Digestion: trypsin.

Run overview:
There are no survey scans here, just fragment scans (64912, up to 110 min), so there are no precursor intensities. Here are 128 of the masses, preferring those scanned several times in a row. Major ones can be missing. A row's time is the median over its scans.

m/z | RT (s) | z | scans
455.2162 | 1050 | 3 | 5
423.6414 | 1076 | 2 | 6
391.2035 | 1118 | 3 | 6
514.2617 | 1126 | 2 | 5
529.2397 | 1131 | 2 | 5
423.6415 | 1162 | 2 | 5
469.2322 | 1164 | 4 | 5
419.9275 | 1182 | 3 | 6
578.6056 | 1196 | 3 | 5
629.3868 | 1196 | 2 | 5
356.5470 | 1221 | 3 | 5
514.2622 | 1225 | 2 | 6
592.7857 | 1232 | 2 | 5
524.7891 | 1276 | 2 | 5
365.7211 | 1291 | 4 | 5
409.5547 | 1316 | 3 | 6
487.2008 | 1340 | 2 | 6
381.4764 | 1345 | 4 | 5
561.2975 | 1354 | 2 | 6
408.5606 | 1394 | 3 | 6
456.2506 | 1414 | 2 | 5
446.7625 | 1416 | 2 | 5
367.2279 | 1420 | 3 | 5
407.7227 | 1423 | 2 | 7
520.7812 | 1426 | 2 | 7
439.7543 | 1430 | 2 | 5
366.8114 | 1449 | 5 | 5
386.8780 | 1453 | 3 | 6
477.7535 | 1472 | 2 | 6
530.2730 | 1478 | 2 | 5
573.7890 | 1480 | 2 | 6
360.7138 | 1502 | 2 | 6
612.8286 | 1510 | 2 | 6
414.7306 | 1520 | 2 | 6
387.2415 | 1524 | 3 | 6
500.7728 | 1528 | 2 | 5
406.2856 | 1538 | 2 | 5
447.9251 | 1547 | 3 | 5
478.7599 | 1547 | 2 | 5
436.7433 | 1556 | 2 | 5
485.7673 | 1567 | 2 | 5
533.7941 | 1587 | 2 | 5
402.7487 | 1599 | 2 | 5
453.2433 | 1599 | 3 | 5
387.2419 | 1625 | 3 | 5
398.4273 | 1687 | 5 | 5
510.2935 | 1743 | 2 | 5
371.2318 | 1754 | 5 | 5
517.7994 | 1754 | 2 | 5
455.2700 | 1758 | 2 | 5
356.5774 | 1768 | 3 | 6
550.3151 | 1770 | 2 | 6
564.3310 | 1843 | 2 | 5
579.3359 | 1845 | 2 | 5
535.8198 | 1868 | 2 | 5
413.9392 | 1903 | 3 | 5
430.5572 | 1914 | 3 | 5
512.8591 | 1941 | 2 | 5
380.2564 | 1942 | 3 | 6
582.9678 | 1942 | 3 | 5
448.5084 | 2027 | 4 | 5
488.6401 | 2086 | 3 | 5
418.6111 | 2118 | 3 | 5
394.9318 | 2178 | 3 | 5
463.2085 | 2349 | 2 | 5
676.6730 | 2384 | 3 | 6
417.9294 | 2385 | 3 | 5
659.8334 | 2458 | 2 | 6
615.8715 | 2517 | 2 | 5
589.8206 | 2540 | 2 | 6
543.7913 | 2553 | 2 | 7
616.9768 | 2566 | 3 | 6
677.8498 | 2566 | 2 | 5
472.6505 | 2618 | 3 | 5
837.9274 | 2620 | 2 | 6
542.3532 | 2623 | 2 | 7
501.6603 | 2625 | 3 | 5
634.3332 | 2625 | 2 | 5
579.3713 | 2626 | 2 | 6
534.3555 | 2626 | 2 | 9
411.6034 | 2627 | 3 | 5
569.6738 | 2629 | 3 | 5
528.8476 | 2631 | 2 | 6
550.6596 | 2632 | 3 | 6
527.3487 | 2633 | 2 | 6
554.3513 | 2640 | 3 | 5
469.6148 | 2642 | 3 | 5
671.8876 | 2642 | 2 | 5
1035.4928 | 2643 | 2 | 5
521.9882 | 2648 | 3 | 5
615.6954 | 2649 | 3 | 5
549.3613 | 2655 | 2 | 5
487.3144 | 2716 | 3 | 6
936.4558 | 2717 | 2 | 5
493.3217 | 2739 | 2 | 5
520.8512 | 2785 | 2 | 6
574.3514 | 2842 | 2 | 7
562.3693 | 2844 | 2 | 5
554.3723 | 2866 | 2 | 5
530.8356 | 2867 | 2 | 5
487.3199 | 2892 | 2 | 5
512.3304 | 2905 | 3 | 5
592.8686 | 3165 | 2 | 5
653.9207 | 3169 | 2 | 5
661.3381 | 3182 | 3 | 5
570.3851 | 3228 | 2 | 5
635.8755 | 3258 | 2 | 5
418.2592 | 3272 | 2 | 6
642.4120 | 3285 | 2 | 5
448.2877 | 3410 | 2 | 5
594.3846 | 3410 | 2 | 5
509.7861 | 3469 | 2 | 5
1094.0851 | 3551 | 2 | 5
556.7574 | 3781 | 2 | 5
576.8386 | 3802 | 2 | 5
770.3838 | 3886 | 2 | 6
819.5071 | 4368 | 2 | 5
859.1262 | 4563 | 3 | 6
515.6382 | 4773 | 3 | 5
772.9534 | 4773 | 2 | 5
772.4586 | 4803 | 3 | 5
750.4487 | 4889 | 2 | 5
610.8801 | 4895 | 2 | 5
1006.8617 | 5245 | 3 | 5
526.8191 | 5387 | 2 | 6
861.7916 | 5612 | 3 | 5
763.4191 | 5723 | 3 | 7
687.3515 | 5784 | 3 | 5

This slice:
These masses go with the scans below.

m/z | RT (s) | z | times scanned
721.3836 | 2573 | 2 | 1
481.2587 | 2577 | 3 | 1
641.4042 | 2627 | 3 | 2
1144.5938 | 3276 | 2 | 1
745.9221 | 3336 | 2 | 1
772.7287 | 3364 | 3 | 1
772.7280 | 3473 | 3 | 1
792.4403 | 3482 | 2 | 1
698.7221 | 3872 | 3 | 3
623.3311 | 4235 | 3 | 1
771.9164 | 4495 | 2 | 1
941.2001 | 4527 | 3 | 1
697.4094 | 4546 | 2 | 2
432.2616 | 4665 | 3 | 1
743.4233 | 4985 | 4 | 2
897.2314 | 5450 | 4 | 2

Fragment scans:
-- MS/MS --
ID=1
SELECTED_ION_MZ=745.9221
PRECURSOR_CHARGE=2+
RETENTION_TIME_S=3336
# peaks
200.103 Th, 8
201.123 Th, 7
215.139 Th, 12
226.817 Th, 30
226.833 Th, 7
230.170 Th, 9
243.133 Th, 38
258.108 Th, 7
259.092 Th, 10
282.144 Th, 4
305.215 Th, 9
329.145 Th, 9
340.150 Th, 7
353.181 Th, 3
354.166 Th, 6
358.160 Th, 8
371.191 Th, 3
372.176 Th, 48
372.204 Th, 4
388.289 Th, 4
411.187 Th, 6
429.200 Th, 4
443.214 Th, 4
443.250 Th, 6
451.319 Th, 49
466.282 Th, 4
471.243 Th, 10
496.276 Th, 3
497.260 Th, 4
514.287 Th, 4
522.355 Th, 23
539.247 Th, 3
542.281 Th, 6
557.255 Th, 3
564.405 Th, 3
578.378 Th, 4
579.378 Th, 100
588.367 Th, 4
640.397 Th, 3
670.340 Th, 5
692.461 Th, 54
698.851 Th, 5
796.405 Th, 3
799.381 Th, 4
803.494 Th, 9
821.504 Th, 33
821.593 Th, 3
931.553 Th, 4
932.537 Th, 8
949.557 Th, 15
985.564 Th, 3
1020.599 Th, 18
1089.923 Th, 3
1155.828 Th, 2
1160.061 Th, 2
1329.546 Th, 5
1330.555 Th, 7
Possible sequences: {"LEEVAQELGAK[+304.2071]": "almost certain, 99%"}
Fragment matches: 451.319 y_1, 522.355 y_2, 579.378 y_3, 692.461 y_4, 821.504 y_5, 949.557 y_6, 1020.599 y_7, 243.133 b_2, 372.176 b_3, 471.243 b_4, 542.281 b_5, 670.340 b_6, 799.381 b_7, 803.494 y_5-H2O, 931.553 y_6-H2O, 932.537 y_6-NH3, 466.282 y_6-H2O^2+, 354.166 b_3-H2O, 215.139 a_2, 443.250 a_4, 514.287 a_5, 200.103 int(AQ), 258.108 int(QE), 259.092 int(EE), 329.145 int(AQE), 340.150 int(EEV-H2O), 353.181 int(QEL-H2O), 358.160 int(EEV), 371.191 int(QEL), 429.200 int(EEVA), 305.215 intact tag

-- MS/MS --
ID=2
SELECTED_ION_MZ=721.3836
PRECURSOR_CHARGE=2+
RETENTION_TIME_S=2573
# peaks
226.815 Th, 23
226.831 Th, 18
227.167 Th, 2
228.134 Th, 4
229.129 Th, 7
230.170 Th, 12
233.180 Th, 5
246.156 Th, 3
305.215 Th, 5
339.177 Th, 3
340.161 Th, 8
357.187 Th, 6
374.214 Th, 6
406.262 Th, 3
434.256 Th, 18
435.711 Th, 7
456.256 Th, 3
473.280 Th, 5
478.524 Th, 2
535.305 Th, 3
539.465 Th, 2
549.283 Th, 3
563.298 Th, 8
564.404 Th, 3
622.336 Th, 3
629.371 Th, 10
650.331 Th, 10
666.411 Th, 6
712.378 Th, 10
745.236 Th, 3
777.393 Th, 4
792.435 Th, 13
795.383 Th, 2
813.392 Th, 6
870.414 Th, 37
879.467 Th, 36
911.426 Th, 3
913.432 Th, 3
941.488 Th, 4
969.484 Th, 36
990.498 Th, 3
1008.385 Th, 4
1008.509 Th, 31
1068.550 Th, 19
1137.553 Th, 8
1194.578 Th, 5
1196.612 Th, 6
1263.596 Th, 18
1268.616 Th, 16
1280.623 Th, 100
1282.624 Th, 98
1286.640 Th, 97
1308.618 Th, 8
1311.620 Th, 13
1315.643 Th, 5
Possible sequences: {"[+304.2071]-EESYGVVQAR": "almost certain, 99%"}
Fragment matches: 246.156 y_2, 374.214 y_3, 473.280 y_4, 629.371 y_6, 792.435 y_7, 879.467 y_8, 1008.509 y_9, 434.256 b_1, 563.298 b_2, 650.331 b_3, 813.392 b_4, 870.414 b_5, 969.484 b_6, 1068.550 b_7, 1196.612 b_8, 229.129 y_2-NH3, 357.187 y_3-NH3, 456.256 y_4-NH3, 990.498 y_9-H2O, 795.383 b_4-H2O, 406.262 a_1, 535.305 a_2, 622.336 a_3, 941.488 a_6, 712.378 precursor-H2O^2+, 305.215 intact tag

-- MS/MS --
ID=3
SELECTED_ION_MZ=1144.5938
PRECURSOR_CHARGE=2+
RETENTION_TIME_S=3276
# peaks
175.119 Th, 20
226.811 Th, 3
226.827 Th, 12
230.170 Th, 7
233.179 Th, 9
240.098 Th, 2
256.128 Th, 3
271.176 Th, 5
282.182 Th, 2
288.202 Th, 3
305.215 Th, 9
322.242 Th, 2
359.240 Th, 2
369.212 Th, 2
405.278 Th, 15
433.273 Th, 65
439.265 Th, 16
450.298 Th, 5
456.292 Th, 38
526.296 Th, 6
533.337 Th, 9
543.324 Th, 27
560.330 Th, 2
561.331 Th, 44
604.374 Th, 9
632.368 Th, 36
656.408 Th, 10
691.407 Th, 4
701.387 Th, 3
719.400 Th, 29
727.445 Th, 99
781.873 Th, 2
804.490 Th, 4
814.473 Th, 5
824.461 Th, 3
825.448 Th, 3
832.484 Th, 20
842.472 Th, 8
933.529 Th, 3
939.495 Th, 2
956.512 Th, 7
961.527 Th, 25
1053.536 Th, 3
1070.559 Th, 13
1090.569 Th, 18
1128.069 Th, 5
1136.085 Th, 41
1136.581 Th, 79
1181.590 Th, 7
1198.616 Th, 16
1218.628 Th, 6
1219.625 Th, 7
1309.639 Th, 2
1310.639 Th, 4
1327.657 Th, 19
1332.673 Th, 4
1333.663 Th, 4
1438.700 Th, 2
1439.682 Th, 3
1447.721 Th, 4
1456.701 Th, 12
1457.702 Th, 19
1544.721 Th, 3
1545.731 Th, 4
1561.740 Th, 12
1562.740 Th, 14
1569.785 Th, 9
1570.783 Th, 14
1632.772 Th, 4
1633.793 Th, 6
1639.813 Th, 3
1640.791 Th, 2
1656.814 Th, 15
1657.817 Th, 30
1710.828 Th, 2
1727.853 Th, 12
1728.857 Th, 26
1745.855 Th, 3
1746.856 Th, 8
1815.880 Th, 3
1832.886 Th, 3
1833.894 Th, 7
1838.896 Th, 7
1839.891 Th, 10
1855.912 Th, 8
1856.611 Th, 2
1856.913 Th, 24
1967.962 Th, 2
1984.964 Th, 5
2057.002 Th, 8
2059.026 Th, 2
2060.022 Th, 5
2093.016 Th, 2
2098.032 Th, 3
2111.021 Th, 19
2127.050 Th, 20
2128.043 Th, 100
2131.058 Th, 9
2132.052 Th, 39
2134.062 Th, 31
Possible sequences: {"[+304.2071]-QQASLEEQNNDALSPAIR": "almost certain, 99%"}
Fragment matches: 175.119 y_1, 288.202 y_2, 359.240 y_3, 456.292 y_4, 543.324 y_5, 656.408 y_6, 727.445 y_7, 842.472 y_8, 956.512 y_9, 1070.559 y_10, 1198.616 y_11, 1327.657 y_12, 1456.701 y_13, 1569.785 y_14, 1656.814 y_15, 1727.853 y_16, 1855.912 y_17, 433.273 b_1, 561.331 b_2, 632.368 b_3, 719.400 b_4, 832.484 b_5, 961.527 b_6, 1090.569 b_7, 1218.628 b_8, 1332.673 b_9, 1561.740 b_11, 1632.772 b_12, 1745.855 b_13, 1832.886 b_14, 271.176 y_2-NH3, 439.265 y_4-NH3, 526.296 y_5-NH3, 824.461 y_8-H2O, 825.448 y_8-NH3, 939.495 y_9-NH3, 1053.536 y_10-NH3, 1181.590 y_11-NH3, 1309.639 y_12-H2O, 1310.639 y_12-NH3, 1438.700 y_13-H2O, 1439.682 y_13-NH3, 1710.828 y_16-NH3, 1838.896 y_17-NH3, 701.387 b_4-H2O, 814.473 b_5-H2O, 1544.721 b_11-NH3, 1815.880 b_14-NH3, 405.278 a_1, 533.337 a_2, 604.374 a_3, 691.407 a_4, 804.490 a_5, 933.529 a_6, 1136.085 precursor-NH3^2+, 256.128 int(SPA), 282.182 int(PAI), 369.212 int(ALSP), 305.215 intact tag, 1136.581 precursor-NH3^2+ 13C, 1219.625 b_8 13C, 1457.702 y_13 13C, 1545.731 b_11-NH3 13C, 1562.740 b_11 13C, 1570.783 y_14 13C, 1657.817 y_15 13C, 1839.891 y_17-NH3 13C

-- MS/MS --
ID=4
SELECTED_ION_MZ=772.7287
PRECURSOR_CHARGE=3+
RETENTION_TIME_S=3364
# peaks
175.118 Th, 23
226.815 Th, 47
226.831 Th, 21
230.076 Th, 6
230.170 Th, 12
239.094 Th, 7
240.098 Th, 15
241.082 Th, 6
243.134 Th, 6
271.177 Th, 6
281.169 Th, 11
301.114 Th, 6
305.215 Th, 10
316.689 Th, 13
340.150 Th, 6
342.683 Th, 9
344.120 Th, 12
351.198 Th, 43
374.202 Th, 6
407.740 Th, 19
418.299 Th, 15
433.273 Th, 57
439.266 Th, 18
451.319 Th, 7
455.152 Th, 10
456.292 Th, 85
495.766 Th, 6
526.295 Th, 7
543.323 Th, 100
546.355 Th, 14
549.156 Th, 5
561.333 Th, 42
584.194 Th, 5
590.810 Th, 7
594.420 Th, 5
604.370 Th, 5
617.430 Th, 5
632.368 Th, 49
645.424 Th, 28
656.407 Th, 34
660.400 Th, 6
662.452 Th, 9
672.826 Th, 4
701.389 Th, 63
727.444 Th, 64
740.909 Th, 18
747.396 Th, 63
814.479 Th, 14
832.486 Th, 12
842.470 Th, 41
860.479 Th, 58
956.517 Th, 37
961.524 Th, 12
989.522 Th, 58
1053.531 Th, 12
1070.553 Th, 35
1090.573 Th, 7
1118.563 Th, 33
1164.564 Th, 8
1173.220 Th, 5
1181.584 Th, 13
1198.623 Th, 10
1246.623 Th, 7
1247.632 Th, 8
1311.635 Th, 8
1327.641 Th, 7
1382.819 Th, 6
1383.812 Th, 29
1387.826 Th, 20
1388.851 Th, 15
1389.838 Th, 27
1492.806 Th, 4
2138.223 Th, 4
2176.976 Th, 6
Compared with scan 3, this peptide measures about 27.99 Da heavier. The peaks in common include that scan's y_4, y_5, y_6, y_7, y_8, y_9, y_10 and y_11. Shifted by that mass: that scan's b_4 to 747.396, b_5 to 860.479, b_6 to 989.522, b_7 to 1118.563, b_8 to 1246.623.
Possible sequences: {"[+304.2071]-QQAS[+27.9949]LEEQNNDALSPAIR": "highly likely, 90%"}
Fragment matches: 175.118 y_1, 456.292 y_4, 543.323 y_5, 656.407 y_6, 727.444 y_7, 842.470 y_8, 956.517 y_9, 1070.553 y_10, 1198.623 y_11, 433.273 b_1, 561.333 b_2, 632.368 b_3, 747.396 b_4, 860.479 b_5, 989.522 b_6, 1118.563 b_7, 1246.623 b_8, 271.177 y_2-NH3, 439.266 y_4-NH3, 526.295 y_5-NH3, 1053.531 y_10-NH3, 1181.584 y_11-NH3, 590.810 y_11-H2O^2+, 604.370 a_3, 832.486 a_5, 961.524 a_6, 1090.573 a_7, 230.076 int(ND), 243.134 int(LE), 301.114 int(NDA), 344.120 int(NND), 305.215 intact tag, 1247.632 b_8 13C

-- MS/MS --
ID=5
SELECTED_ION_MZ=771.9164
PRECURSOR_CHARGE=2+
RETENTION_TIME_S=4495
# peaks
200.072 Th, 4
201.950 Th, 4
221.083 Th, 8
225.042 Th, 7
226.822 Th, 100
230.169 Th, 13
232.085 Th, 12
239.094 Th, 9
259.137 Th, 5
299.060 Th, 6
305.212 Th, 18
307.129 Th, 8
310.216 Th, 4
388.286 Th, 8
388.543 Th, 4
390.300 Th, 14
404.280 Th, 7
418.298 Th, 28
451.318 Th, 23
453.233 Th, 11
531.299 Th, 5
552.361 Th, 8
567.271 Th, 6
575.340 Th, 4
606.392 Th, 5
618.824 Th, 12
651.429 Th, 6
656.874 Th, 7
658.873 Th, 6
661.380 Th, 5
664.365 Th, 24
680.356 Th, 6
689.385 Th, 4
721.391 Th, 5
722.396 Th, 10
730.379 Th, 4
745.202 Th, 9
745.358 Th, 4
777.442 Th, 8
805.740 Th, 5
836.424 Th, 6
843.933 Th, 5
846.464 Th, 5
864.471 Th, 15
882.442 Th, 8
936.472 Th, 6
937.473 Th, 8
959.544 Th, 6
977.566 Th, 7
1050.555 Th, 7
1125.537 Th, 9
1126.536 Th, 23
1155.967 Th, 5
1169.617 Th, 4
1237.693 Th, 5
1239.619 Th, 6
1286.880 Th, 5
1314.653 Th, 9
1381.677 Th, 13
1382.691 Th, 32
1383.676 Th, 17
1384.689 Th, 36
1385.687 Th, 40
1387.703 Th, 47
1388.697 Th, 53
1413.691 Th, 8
Possible sequences: {"[+304.2071]-LGGESMGLFATR": "highly likely, 90%"}
Fragment matches: 664.365 y_6, 882.442 y_8, 1125.537 y_11, 418.298 b_1, 661.380 b_4, 936.472 b_7, 259.137 y_2-NH3, 390.300 a_1, 305.212 intact tag

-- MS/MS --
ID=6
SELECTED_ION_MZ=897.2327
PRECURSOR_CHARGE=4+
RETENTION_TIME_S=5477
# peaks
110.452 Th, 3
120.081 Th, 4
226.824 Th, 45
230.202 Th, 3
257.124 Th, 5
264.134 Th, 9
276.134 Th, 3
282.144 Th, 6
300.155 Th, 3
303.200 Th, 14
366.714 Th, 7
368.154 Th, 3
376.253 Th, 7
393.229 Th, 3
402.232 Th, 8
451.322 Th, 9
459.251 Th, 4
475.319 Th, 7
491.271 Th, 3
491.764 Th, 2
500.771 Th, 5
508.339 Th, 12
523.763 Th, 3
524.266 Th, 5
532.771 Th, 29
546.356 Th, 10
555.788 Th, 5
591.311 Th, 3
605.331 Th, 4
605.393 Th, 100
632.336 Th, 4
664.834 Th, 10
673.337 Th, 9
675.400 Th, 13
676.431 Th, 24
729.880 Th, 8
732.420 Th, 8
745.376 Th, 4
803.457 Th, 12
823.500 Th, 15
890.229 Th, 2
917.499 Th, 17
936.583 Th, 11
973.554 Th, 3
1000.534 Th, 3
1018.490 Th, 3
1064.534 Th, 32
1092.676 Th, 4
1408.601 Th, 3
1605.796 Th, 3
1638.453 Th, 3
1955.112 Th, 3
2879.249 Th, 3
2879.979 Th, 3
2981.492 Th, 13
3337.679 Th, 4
Possible sequences: {"[+304.2071]-AVAEGANM[+15.9949]PTTIEATELFQQAGVLFAPGK[+304.2071]": "almost certain, 99%"}
Fragment matches: 451.322 y_1, 508.339 y_2, 605.393 y_3, 303.200 y_3^2+, 676.431 y_4, 823.500 y_5, 936.583 y_6, 1092.676 y_8, 376.253 b_1, 475.319 b_2, 546.356 b_3, 675.400 b_4, 732.420 b_5, 803.457 b_6, 917.499 b_7, 1064.534 b_8, 1605.796 b_13, 1000.534 b_8-CH4SO, 257.124 int(QQ), 276.134 int(FQ), 282.144 int(VAE-H2O), 300.155 int(VAE), 120.081 imm(F)

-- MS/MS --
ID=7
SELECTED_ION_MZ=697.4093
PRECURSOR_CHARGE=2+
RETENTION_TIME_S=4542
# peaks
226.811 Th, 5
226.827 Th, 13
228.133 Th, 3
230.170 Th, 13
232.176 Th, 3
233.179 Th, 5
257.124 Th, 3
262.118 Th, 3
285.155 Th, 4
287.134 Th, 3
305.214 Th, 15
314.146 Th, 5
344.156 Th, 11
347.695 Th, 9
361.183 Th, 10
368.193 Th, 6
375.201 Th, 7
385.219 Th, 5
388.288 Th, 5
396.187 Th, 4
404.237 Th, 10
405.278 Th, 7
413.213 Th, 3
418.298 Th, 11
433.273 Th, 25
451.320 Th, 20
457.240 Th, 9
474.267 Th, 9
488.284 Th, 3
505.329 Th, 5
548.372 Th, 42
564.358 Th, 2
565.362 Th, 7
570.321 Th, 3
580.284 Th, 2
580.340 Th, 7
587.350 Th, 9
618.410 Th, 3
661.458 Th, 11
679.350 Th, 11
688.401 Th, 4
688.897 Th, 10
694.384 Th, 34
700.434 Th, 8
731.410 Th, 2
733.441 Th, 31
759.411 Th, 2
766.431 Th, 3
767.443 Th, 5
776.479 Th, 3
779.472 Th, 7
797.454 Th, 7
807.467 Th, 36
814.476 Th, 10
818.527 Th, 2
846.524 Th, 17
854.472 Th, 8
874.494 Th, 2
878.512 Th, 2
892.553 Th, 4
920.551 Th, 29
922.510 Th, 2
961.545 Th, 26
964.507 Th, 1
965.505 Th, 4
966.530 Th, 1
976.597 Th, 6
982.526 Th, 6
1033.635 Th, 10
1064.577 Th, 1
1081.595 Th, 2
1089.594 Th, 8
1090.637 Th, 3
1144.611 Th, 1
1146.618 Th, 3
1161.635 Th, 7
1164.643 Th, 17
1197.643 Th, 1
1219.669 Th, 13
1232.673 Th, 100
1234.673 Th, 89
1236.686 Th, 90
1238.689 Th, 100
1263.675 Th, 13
Possible sequences: {"[+304.2071]-QFNLLIGER": "almost certain, 99%"}
Fragment matches: 361.183 y_3, 474.267 y_4, 587.350 y_5, 700.434 y_6, 814.476 y_7, 961.545 y_8, 433.273 b_1, 580.340 b_2, 694.384 b_3, 807.467 b_4, 920.551 b_5, 1033.635 b_6, 287.134 y_2-NH3, 344.156 y_3-NH3, 457.240 y_4-NH3, 570.321 y_5-NH3, 797.454 y_7-NH3, 405.278 a_1, 779.472 a_4, 892.553 a_5, 688.401 precursor-H2O^2+, 688.897 precursor-NH3^2+, 375.201 int(FNL), 488.284 int(FNLL), 305.214 intact tag

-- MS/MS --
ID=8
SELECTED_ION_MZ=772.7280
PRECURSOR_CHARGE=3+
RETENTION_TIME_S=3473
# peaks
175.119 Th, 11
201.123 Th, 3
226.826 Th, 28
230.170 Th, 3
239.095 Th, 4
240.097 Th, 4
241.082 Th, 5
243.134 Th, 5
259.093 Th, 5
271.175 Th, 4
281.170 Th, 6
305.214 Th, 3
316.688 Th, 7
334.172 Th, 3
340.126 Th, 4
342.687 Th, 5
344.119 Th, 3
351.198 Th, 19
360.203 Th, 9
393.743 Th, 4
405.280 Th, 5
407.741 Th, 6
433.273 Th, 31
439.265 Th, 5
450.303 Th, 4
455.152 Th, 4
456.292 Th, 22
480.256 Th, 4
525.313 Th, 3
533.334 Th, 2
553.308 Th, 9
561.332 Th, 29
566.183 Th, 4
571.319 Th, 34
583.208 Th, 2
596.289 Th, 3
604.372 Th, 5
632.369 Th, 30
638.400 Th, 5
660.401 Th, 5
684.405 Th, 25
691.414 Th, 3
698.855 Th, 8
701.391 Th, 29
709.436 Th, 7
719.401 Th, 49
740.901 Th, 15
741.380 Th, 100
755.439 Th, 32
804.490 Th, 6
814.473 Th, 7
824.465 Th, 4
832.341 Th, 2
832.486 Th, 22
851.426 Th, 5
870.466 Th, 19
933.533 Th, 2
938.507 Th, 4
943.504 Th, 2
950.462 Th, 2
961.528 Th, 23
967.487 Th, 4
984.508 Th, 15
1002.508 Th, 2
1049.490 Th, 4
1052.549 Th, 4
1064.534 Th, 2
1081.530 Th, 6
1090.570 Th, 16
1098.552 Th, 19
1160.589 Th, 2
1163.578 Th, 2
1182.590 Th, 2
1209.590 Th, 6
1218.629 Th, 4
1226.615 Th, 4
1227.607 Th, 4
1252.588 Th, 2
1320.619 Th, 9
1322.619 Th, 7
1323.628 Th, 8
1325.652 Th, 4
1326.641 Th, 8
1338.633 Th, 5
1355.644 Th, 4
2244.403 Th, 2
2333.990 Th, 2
Same precursor as scan 4, but 2 min later. A modification may sit on another residue here, which would move the fragments between the two sites. The peaks in common include that scan's b_1, b_2, b_3, y_1 and y_4.
Possible sequences: {"[+304.2071]-QQASLEEQNNDALS[+27.9949]PAIR": "highly likely, 90%"}
Fragment matches: 175.119 y_1, 456.292 y_4, 571.319 y_5, 684.405 y_6, 755.439 y_7, 870.466 y_8, 984.508 y_9, 1098.552 y_10, 1226.615 y_11, 1355.644 y_12, 433.273 b_1, 561.332 b_2, 632.369 b_3, 719.401 b_4, 832.486 b_5, 961.528 b_6, 1090.570 b_7, 1218.629 b_8, 271.175 y_2-NH3, 439.265 y_4-NH3, 553.308 y_5-H2O, 967.487 y_9-NH3, 1081.530 y_10-NH3, 1209.590 y_11-NH3, 1338.633 y_12-NH3, 701.391 b_4-H2O, 814.473 b_5-H2O, 405.280 a_1, 533.334 a_2, 604.372 a_3, 804.490 a_5, 933.533 a_6, 201.123 int(SL), 241.082 int(EE-H2O), 243.134 int(LE), 259.093 int(EE), 344.119 int(NND), 305.214 intact tag

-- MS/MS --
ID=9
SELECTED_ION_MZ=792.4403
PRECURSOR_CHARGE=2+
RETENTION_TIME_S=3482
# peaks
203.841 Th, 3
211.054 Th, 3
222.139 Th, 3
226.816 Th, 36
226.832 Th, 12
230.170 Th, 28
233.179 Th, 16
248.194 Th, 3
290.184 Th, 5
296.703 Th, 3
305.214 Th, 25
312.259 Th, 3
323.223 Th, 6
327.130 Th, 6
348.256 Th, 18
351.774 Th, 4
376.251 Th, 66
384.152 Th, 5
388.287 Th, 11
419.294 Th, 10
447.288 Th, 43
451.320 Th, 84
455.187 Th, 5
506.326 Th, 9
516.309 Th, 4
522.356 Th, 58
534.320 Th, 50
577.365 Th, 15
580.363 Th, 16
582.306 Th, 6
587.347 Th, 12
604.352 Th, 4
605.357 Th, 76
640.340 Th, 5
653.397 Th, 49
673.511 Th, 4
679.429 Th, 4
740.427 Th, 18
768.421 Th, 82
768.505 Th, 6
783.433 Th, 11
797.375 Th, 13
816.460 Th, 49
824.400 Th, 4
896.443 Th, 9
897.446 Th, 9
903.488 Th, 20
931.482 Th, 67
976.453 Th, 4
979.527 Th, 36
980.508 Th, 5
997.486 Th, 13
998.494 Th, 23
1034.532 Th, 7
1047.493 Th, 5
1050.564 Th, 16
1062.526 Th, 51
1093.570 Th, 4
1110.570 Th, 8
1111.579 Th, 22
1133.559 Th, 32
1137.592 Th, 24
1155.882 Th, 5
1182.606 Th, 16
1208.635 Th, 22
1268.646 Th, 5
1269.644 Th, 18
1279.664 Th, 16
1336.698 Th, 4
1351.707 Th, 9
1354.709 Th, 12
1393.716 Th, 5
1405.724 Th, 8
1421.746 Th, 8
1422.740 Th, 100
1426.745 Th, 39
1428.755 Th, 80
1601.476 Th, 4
Possible sequences: {"[+304.2071]-AASAYYMAK[+304.2071]": "almost certain, 99%"}
Fragment matches: 451.320 y_1, 522.356 y_2, 653.397 y_3, 816.460 y_4, 979.527 y_5, 1050.564 y_6, 1137.592 y_7, 1208.635 y_8, 376.251 b_1, 447.288 b_2, 534.320 b_3, 605.357 b_4, 768.421 b_5, 931.482 b_6, 1062.526 b_7, 1133.559 b_8, 516.309 b_3-H2O, 587.347 b_4-H2O, 348.256 a_1, 419.294 a_2, 506.326 a_3, 577.365 a_4, 740.427 a_5, 903.488 a_6, 1034.532 a_7, 783.433 precursor-H2O^2+, 305.214 intact tag

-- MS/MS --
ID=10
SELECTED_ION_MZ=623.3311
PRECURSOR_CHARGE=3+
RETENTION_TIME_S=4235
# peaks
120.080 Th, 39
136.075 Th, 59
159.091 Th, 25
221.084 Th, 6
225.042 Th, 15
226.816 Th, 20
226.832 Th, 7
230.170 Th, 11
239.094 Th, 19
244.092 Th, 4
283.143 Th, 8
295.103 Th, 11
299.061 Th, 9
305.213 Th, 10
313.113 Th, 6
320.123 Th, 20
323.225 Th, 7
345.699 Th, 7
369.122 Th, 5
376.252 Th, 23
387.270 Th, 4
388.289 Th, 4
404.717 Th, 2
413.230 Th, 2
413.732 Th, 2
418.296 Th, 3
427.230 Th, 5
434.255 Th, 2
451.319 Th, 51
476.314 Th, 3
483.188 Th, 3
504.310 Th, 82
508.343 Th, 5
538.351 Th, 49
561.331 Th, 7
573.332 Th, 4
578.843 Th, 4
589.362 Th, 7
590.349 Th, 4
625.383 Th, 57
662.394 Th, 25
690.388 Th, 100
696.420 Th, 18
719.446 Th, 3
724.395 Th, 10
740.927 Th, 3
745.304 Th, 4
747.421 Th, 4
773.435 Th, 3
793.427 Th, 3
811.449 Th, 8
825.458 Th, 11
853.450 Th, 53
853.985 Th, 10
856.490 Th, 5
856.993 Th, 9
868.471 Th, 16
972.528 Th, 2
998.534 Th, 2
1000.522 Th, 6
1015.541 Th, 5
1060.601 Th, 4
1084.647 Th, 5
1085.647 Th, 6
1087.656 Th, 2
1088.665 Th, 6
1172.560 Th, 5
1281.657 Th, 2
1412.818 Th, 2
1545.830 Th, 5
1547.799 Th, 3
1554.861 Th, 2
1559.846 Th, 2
Possible sequences: {"[+304.2071]-AQWYFGDASSK[+304.2071]": "almost certain, 99%"}
Fragment matches: 451.319 y_1, 538.351 y_2, 625.383 y_3, 696.420 y_4, 811.449 y_5, 868.471 y_6, 1015.541 y_7, 376.252 b_1, 504.310 b_2, 690.388 b_3, 853.450 b_4, 1000.522 b_5, 1172.560 b_7, 476.314 a_2, 662.394 a_3, 825.458 a_4, 972.528 a_5, 244.092 int(GDA), 320.123 int(FGD), 483.188 int(YFGD), 120.080 imm(F), 136.075 imm(Y), 159.091 imm(W), 305.213 intact tag

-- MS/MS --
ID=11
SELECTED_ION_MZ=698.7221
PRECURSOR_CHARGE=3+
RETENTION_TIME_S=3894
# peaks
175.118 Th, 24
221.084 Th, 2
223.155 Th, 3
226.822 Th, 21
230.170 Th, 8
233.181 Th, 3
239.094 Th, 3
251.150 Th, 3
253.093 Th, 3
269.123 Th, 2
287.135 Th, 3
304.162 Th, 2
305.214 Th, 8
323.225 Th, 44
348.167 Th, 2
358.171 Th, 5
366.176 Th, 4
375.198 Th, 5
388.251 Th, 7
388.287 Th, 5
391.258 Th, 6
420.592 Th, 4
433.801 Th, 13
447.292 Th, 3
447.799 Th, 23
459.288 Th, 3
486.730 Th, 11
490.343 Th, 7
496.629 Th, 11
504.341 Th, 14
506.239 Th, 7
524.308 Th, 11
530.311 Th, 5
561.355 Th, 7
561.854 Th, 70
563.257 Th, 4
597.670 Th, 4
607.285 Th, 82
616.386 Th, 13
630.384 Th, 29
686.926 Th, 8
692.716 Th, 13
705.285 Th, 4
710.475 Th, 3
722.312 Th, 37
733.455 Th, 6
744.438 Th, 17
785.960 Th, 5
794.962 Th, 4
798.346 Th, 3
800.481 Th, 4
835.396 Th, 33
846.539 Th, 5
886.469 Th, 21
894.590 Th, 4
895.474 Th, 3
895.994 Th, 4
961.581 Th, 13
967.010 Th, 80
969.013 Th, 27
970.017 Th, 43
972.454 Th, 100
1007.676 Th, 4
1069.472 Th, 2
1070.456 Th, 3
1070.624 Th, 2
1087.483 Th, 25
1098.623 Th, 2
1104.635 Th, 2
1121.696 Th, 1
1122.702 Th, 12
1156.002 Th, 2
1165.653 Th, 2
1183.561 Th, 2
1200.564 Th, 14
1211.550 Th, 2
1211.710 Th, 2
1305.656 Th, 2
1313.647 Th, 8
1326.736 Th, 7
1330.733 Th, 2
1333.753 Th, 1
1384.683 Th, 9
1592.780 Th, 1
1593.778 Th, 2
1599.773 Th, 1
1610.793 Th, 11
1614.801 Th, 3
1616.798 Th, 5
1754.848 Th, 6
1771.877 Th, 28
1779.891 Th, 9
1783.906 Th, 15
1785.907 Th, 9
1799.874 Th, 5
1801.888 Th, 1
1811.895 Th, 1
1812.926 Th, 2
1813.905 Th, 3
Possible sequences: no confident match

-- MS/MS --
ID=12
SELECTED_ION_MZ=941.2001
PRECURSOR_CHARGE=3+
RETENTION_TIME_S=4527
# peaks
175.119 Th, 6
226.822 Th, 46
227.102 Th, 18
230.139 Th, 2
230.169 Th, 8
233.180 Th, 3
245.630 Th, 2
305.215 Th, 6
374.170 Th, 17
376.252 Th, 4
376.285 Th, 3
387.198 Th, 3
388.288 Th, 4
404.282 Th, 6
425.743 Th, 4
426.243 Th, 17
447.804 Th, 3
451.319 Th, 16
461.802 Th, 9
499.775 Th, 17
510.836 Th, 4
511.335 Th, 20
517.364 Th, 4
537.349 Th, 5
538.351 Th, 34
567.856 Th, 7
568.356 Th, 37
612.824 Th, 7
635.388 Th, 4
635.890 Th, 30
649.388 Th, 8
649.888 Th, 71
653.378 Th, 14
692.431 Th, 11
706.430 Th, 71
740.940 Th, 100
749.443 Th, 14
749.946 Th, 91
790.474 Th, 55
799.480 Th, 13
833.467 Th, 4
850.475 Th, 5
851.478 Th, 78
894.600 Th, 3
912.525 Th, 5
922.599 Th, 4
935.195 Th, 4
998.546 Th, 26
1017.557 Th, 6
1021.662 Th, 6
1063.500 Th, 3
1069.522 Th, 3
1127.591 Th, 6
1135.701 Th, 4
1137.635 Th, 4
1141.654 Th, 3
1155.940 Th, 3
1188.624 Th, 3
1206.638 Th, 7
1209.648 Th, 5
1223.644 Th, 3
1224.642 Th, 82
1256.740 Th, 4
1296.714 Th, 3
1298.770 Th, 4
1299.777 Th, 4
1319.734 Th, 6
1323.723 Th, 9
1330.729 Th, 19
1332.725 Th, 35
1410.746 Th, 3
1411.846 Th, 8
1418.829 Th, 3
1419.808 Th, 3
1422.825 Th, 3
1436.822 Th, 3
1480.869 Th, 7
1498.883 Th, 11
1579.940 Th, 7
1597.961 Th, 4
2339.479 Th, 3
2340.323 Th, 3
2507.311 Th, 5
Possible sequences: {"[+304.2071]-GK[+304.2071]GAVNYLSVPEFPTDSK[+304.2071]": "almost certain, 99%"}
Fragment matches: 451.319 y_1, 538.351 y_2, 653.378 y_3, 851.478 y_5, 426.243 y_5^2+, 998.546 y_6, 499.775 y_6^2+, 1127.591 y_7, 1224.642 y_8, 612.824 y_8^2+, 1410.746 y_10, 922.599 b_4, 461.802 b_4^2+, 1021.662 b_5, 511.335 b_5^2+, 1135.701 b_6, 568.356 b_6^2+, 1298.770 b_7, 649.888 b_7^2+, 1411.846 b_8, 706.430 b_8^2+, 1498.883 b_9, 749.946 b_9^2+, 1597.961 b_10, 799.480 b_10^2+, 912.525 b_12^2+, 833.467 y_5-H2O, 1206.638 y_8-H2O, 1480.869 b_9-H2O, 740.940 b_9-H2O^2+, 1579.940 b_10-H2O, 790.474 b_10-H2O^2+, 894.600 a_4, 935.195 precursor-H2O^3+, 227.102 int(PE), 374.170 int(PEF), 305.215 intact tag, 1299.777 b_7 13C

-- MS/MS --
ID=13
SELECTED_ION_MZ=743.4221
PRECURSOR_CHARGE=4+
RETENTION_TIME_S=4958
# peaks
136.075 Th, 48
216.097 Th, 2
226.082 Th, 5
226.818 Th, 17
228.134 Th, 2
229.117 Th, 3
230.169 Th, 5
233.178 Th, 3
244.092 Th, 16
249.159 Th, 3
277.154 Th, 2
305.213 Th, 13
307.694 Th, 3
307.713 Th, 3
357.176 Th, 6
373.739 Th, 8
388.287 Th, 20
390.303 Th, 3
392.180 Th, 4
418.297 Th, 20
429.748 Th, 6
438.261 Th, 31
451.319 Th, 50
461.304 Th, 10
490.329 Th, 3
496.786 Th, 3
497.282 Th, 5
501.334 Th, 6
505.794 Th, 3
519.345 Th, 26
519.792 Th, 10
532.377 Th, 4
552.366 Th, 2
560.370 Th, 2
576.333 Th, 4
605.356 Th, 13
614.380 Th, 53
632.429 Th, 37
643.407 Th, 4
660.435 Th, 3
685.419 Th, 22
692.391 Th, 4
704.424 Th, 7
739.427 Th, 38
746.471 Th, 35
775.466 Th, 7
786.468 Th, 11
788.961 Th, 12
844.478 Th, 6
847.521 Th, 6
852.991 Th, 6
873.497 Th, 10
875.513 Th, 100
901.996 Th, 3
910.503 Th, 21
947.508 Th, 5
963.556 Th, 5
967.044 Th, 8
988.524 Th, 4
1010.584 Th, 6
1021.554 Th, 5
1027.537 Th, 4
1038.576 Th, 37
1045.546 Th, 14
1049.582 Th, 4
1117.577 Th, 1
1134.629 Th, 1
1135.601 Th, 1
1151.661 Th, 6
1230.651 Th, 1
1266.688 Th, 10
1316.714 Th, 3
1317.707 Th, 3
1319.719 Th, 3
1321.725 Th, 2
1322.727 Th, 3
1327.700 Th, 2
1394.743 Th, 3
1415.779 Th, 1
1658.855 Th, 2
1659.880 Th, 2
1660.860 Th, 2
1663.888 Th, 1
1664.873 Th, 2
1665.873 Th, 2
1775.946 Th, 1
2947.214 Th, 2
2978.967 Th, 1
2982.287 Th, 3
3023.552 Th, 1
Possible sequences: {"[+304.2071]-LTLNEYLDQVK[+304.2071]GDSTAYK[+304.2071]": "almost certain, 99%"}
Fragment matches: 451.319 y_1, 614.380 y_2, 307.694 y_2^2+, 685.419 y_3, 786.468 y_4, 873.497 y_5, 988.524 y_6, 1045.546 y_7, 739.427 y_8^2+, 788.961 y_9^2+, 852.991 y_10^2+, 910.503 y_11^2+, 967.044 y_12^2+, 418.297 b_1, 519.345 b_2, 632.429 b_3, 746.471 b_4, 875.513 b_5, 1038.576 b_6, 1151.661 b_7, 1266.688 b_8, 1394.743 b_9, 963.556 b_11^2+, 1049.582 b_13^2+, 1027.537 y_7-H2O, 844.478 y_10-NH3^2+, 901.996 y_11-NH3^2+, 501.334 b_2-H2O, 1021.554 b_6-NH3, 1134.629 b_7-NH3, 390.303 a_1, 847.521 a_5, 1010.584 a_6, 216.097 int(NE-CO), 226.082 int(NE-H2O), 228.134 int(LN), 229.117 int(LD), 244.092 int(NE), 249.159 int(YL-CO), 277.154 int(YL), 357.176 int(LNE), 392.180 int(YLD), 490.329 int(K[+304.2071]G), 532.377 int(VK[+304.2071]), 605.356 int(K[+304.2071]GD), 660.435 int(QVK[+304.2071]), 692.391 int(K[+304.2071]GDS), 704.424 int(VK[+304.2071]GD), 775.466 int(DQVK[+304.2071]), 136.075 imm(Y), 305.213 intact tag

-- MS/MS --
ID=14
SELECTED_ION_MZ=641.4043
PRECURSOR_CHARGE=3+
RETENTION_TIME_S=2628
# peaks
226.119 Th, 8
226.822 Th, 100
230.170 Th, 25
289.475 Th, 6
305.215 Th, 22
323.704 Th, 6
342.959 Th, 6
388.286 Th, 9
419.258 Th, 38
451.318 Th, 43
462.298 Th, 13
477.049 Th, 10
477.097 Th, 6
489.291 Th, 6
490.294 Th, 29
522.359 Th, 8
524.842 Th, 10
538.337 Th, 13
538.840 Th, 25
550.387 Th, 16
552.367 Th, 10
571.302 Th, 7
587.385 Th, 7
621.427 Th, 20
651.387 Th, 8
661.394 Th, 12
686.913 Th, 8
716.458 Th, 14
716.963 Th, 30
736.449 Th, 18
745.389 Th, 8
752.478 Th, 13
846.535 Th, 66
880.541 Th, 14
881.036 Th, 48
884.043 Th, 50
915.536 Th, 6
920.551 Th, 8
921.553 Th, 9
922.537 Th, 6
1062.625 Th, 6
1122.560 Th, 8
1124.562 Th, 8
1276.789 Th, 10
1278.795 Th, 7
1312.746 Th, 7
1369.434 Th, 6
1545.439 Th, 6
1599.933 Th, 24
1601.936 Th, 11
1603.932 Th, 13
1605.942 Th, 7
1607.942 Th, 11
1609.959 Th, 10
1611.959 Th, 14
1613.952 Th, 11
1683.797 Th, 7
Possible sequences: {"[+304.2071]-NAPGK[+304.2071]PQAVK[+304.2071]": "almost certain, 99%"}
Fragment matches: 451.318 y_1, 550.387 y_2, 621.427 y_3, 846.535 y_5, 716.963 y_8^2+, 752.478 y_9^2+, 419.258 b_1, 490.294 b_2, 538.840 b_5^2+, 651.387 b_7^2+, 686.913 b_8^2+, 736.449 b_9^2+, 462.298 a_2, 226.119 int(APG), 587.385 int(PGK[+304.2071]), 305.215 intact tag

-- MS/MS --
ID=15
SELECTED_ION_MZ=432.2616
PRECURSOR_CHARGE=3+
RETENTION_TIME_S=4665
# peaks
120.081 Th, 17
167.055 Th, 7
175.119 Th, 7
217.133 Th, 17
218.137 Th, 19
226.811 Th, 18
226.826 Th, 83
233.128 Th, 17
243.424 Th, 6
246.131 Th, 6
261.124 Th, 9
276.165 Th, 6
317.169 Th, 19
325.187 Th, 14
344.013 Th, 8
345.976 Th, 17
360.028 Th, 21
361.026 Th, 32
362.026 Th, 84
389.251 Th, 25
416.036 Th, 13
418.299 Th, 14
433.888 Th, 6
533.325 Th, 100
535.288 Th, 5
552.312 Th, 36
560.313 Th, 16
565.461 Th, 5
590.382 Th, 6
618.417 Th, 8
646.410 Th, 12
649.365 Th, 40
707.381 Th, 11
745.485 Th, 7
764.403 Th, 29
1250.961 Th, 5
Possible sequences: {"[+304.2071]-IDIPYITR": "almost certain, 99%"}
Fragment matches: 175.119 y_1, 276.165 y_2, 389.251 y_3, 552.312 y_4, 649.365 y_5, 325.187 y_5^2+, 418.299 b_1, 533.325 b_2, 646.410 b_3, 535.288 y_4-NH3, 618.417 a_3

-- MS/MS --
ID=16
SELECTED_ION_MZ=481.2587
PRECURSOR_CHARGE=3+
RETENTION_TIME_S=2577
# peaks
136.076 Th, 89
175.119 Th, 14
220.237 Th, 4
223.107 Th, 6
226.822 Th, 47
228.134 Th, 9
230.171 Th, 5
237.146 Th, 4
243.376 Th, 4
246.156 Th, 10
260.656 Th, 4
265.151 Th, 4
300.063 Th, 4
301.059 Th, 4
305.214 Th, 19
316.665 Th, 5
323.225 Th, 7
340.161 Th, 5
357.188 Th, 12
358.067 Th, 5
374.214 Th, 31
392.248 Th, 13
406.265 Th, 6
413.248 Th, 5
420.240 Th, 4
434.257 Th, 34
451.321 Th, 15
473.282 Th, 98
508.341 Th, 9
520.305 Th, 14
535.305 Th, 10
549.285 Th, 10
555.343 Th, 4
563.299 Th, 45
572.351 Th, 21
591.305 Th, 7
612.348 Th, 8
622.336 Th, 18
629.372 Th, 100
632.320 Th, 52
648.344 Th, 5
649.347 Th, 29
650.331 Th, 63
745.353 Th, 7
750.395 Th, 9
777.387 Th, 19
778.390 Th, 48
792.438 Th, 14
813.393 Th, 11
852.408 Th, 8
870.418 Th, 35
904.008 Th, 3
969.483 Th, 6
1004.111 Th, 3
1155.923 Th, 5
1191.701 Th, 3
The same neutral mass as scan 2, at another charge and at about the same time. Recurring here: that scan's b_4, b_5, b_6, y_2, y_3, y_4, y_6 and y_7.
Possible sequences: {"[+304.2071]-EESYGVVQAR": "almost certain, 99%"}
Fragment matches: 175.119 y_1, 246.156 y_2, 374.214 y_3, 473.282 y_4, 237.146 y_4^2+, 572.351 y_5, 629.372 y_6, 792.438 y_7, 434.257 b_1, 563.299 b_2, 650.331 b_3, 813.393 b_4, 870.418 b_5, 969.483 b_6, 357.188 y_3-NH3, 612.348 y_6-NH3, 632.320 b_3-H2O, 852.408 b_5-H2O, 406.265 a_1, 535.305 a_2, 622.336 a_3, 228.134 int(VQ), 136.076 imm(Y), 305.214 intact tag

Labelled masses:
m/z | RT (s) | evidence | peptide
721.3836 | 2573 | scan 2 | [+304.2071]-EESYGVVQAR
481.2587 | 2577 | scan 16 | [+304.2071]-EESYGVVQAR
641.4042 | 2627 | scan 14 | [+304.2071]-NAPGK[+304.2071]PQAVK[+304.2071]
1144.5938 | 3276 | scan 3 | [+304.2071]-QQASLEEQNNDALSPAIR
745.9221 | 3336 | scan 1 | LEEVAQELGAK[+304.2071]
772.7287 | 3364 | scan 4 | [+304.2071]-QQAS[+27.9949]LEEQNNDALSPAIR
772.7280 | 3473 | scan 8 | [+304.2071]-QQASLEEQNNDALS[+27.9949]PAIR
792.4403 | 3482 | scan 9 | [+304.2071]-AASAYYMAK[+304.2071]
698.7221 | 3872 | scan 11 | unknown
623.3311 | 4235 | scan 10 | [+304.2071]-AQWYFGDASSK[+304.2071]
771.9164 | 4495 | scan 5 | [+304.2071]-LGGESMGLFATR
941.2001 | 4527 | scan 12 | [+304.2071]-GK[+304.2071]GAVNYLSVPEFPTDSK[+304.2071]
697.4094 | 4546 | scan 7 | [+304.2071]-QFNLLIGER
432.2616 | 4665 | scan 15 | [+304.2071]-IDIPYITR
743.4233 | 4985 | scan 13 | [+304.2071]-LTLNEYLDQVK[+304.2071]GDSTAYK[+304.2071]
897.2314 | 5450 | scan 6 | [+304.2071]-AVAEGANM[+15.9949]PTTIEATELFQQAGVLFAPGK[+304.2071]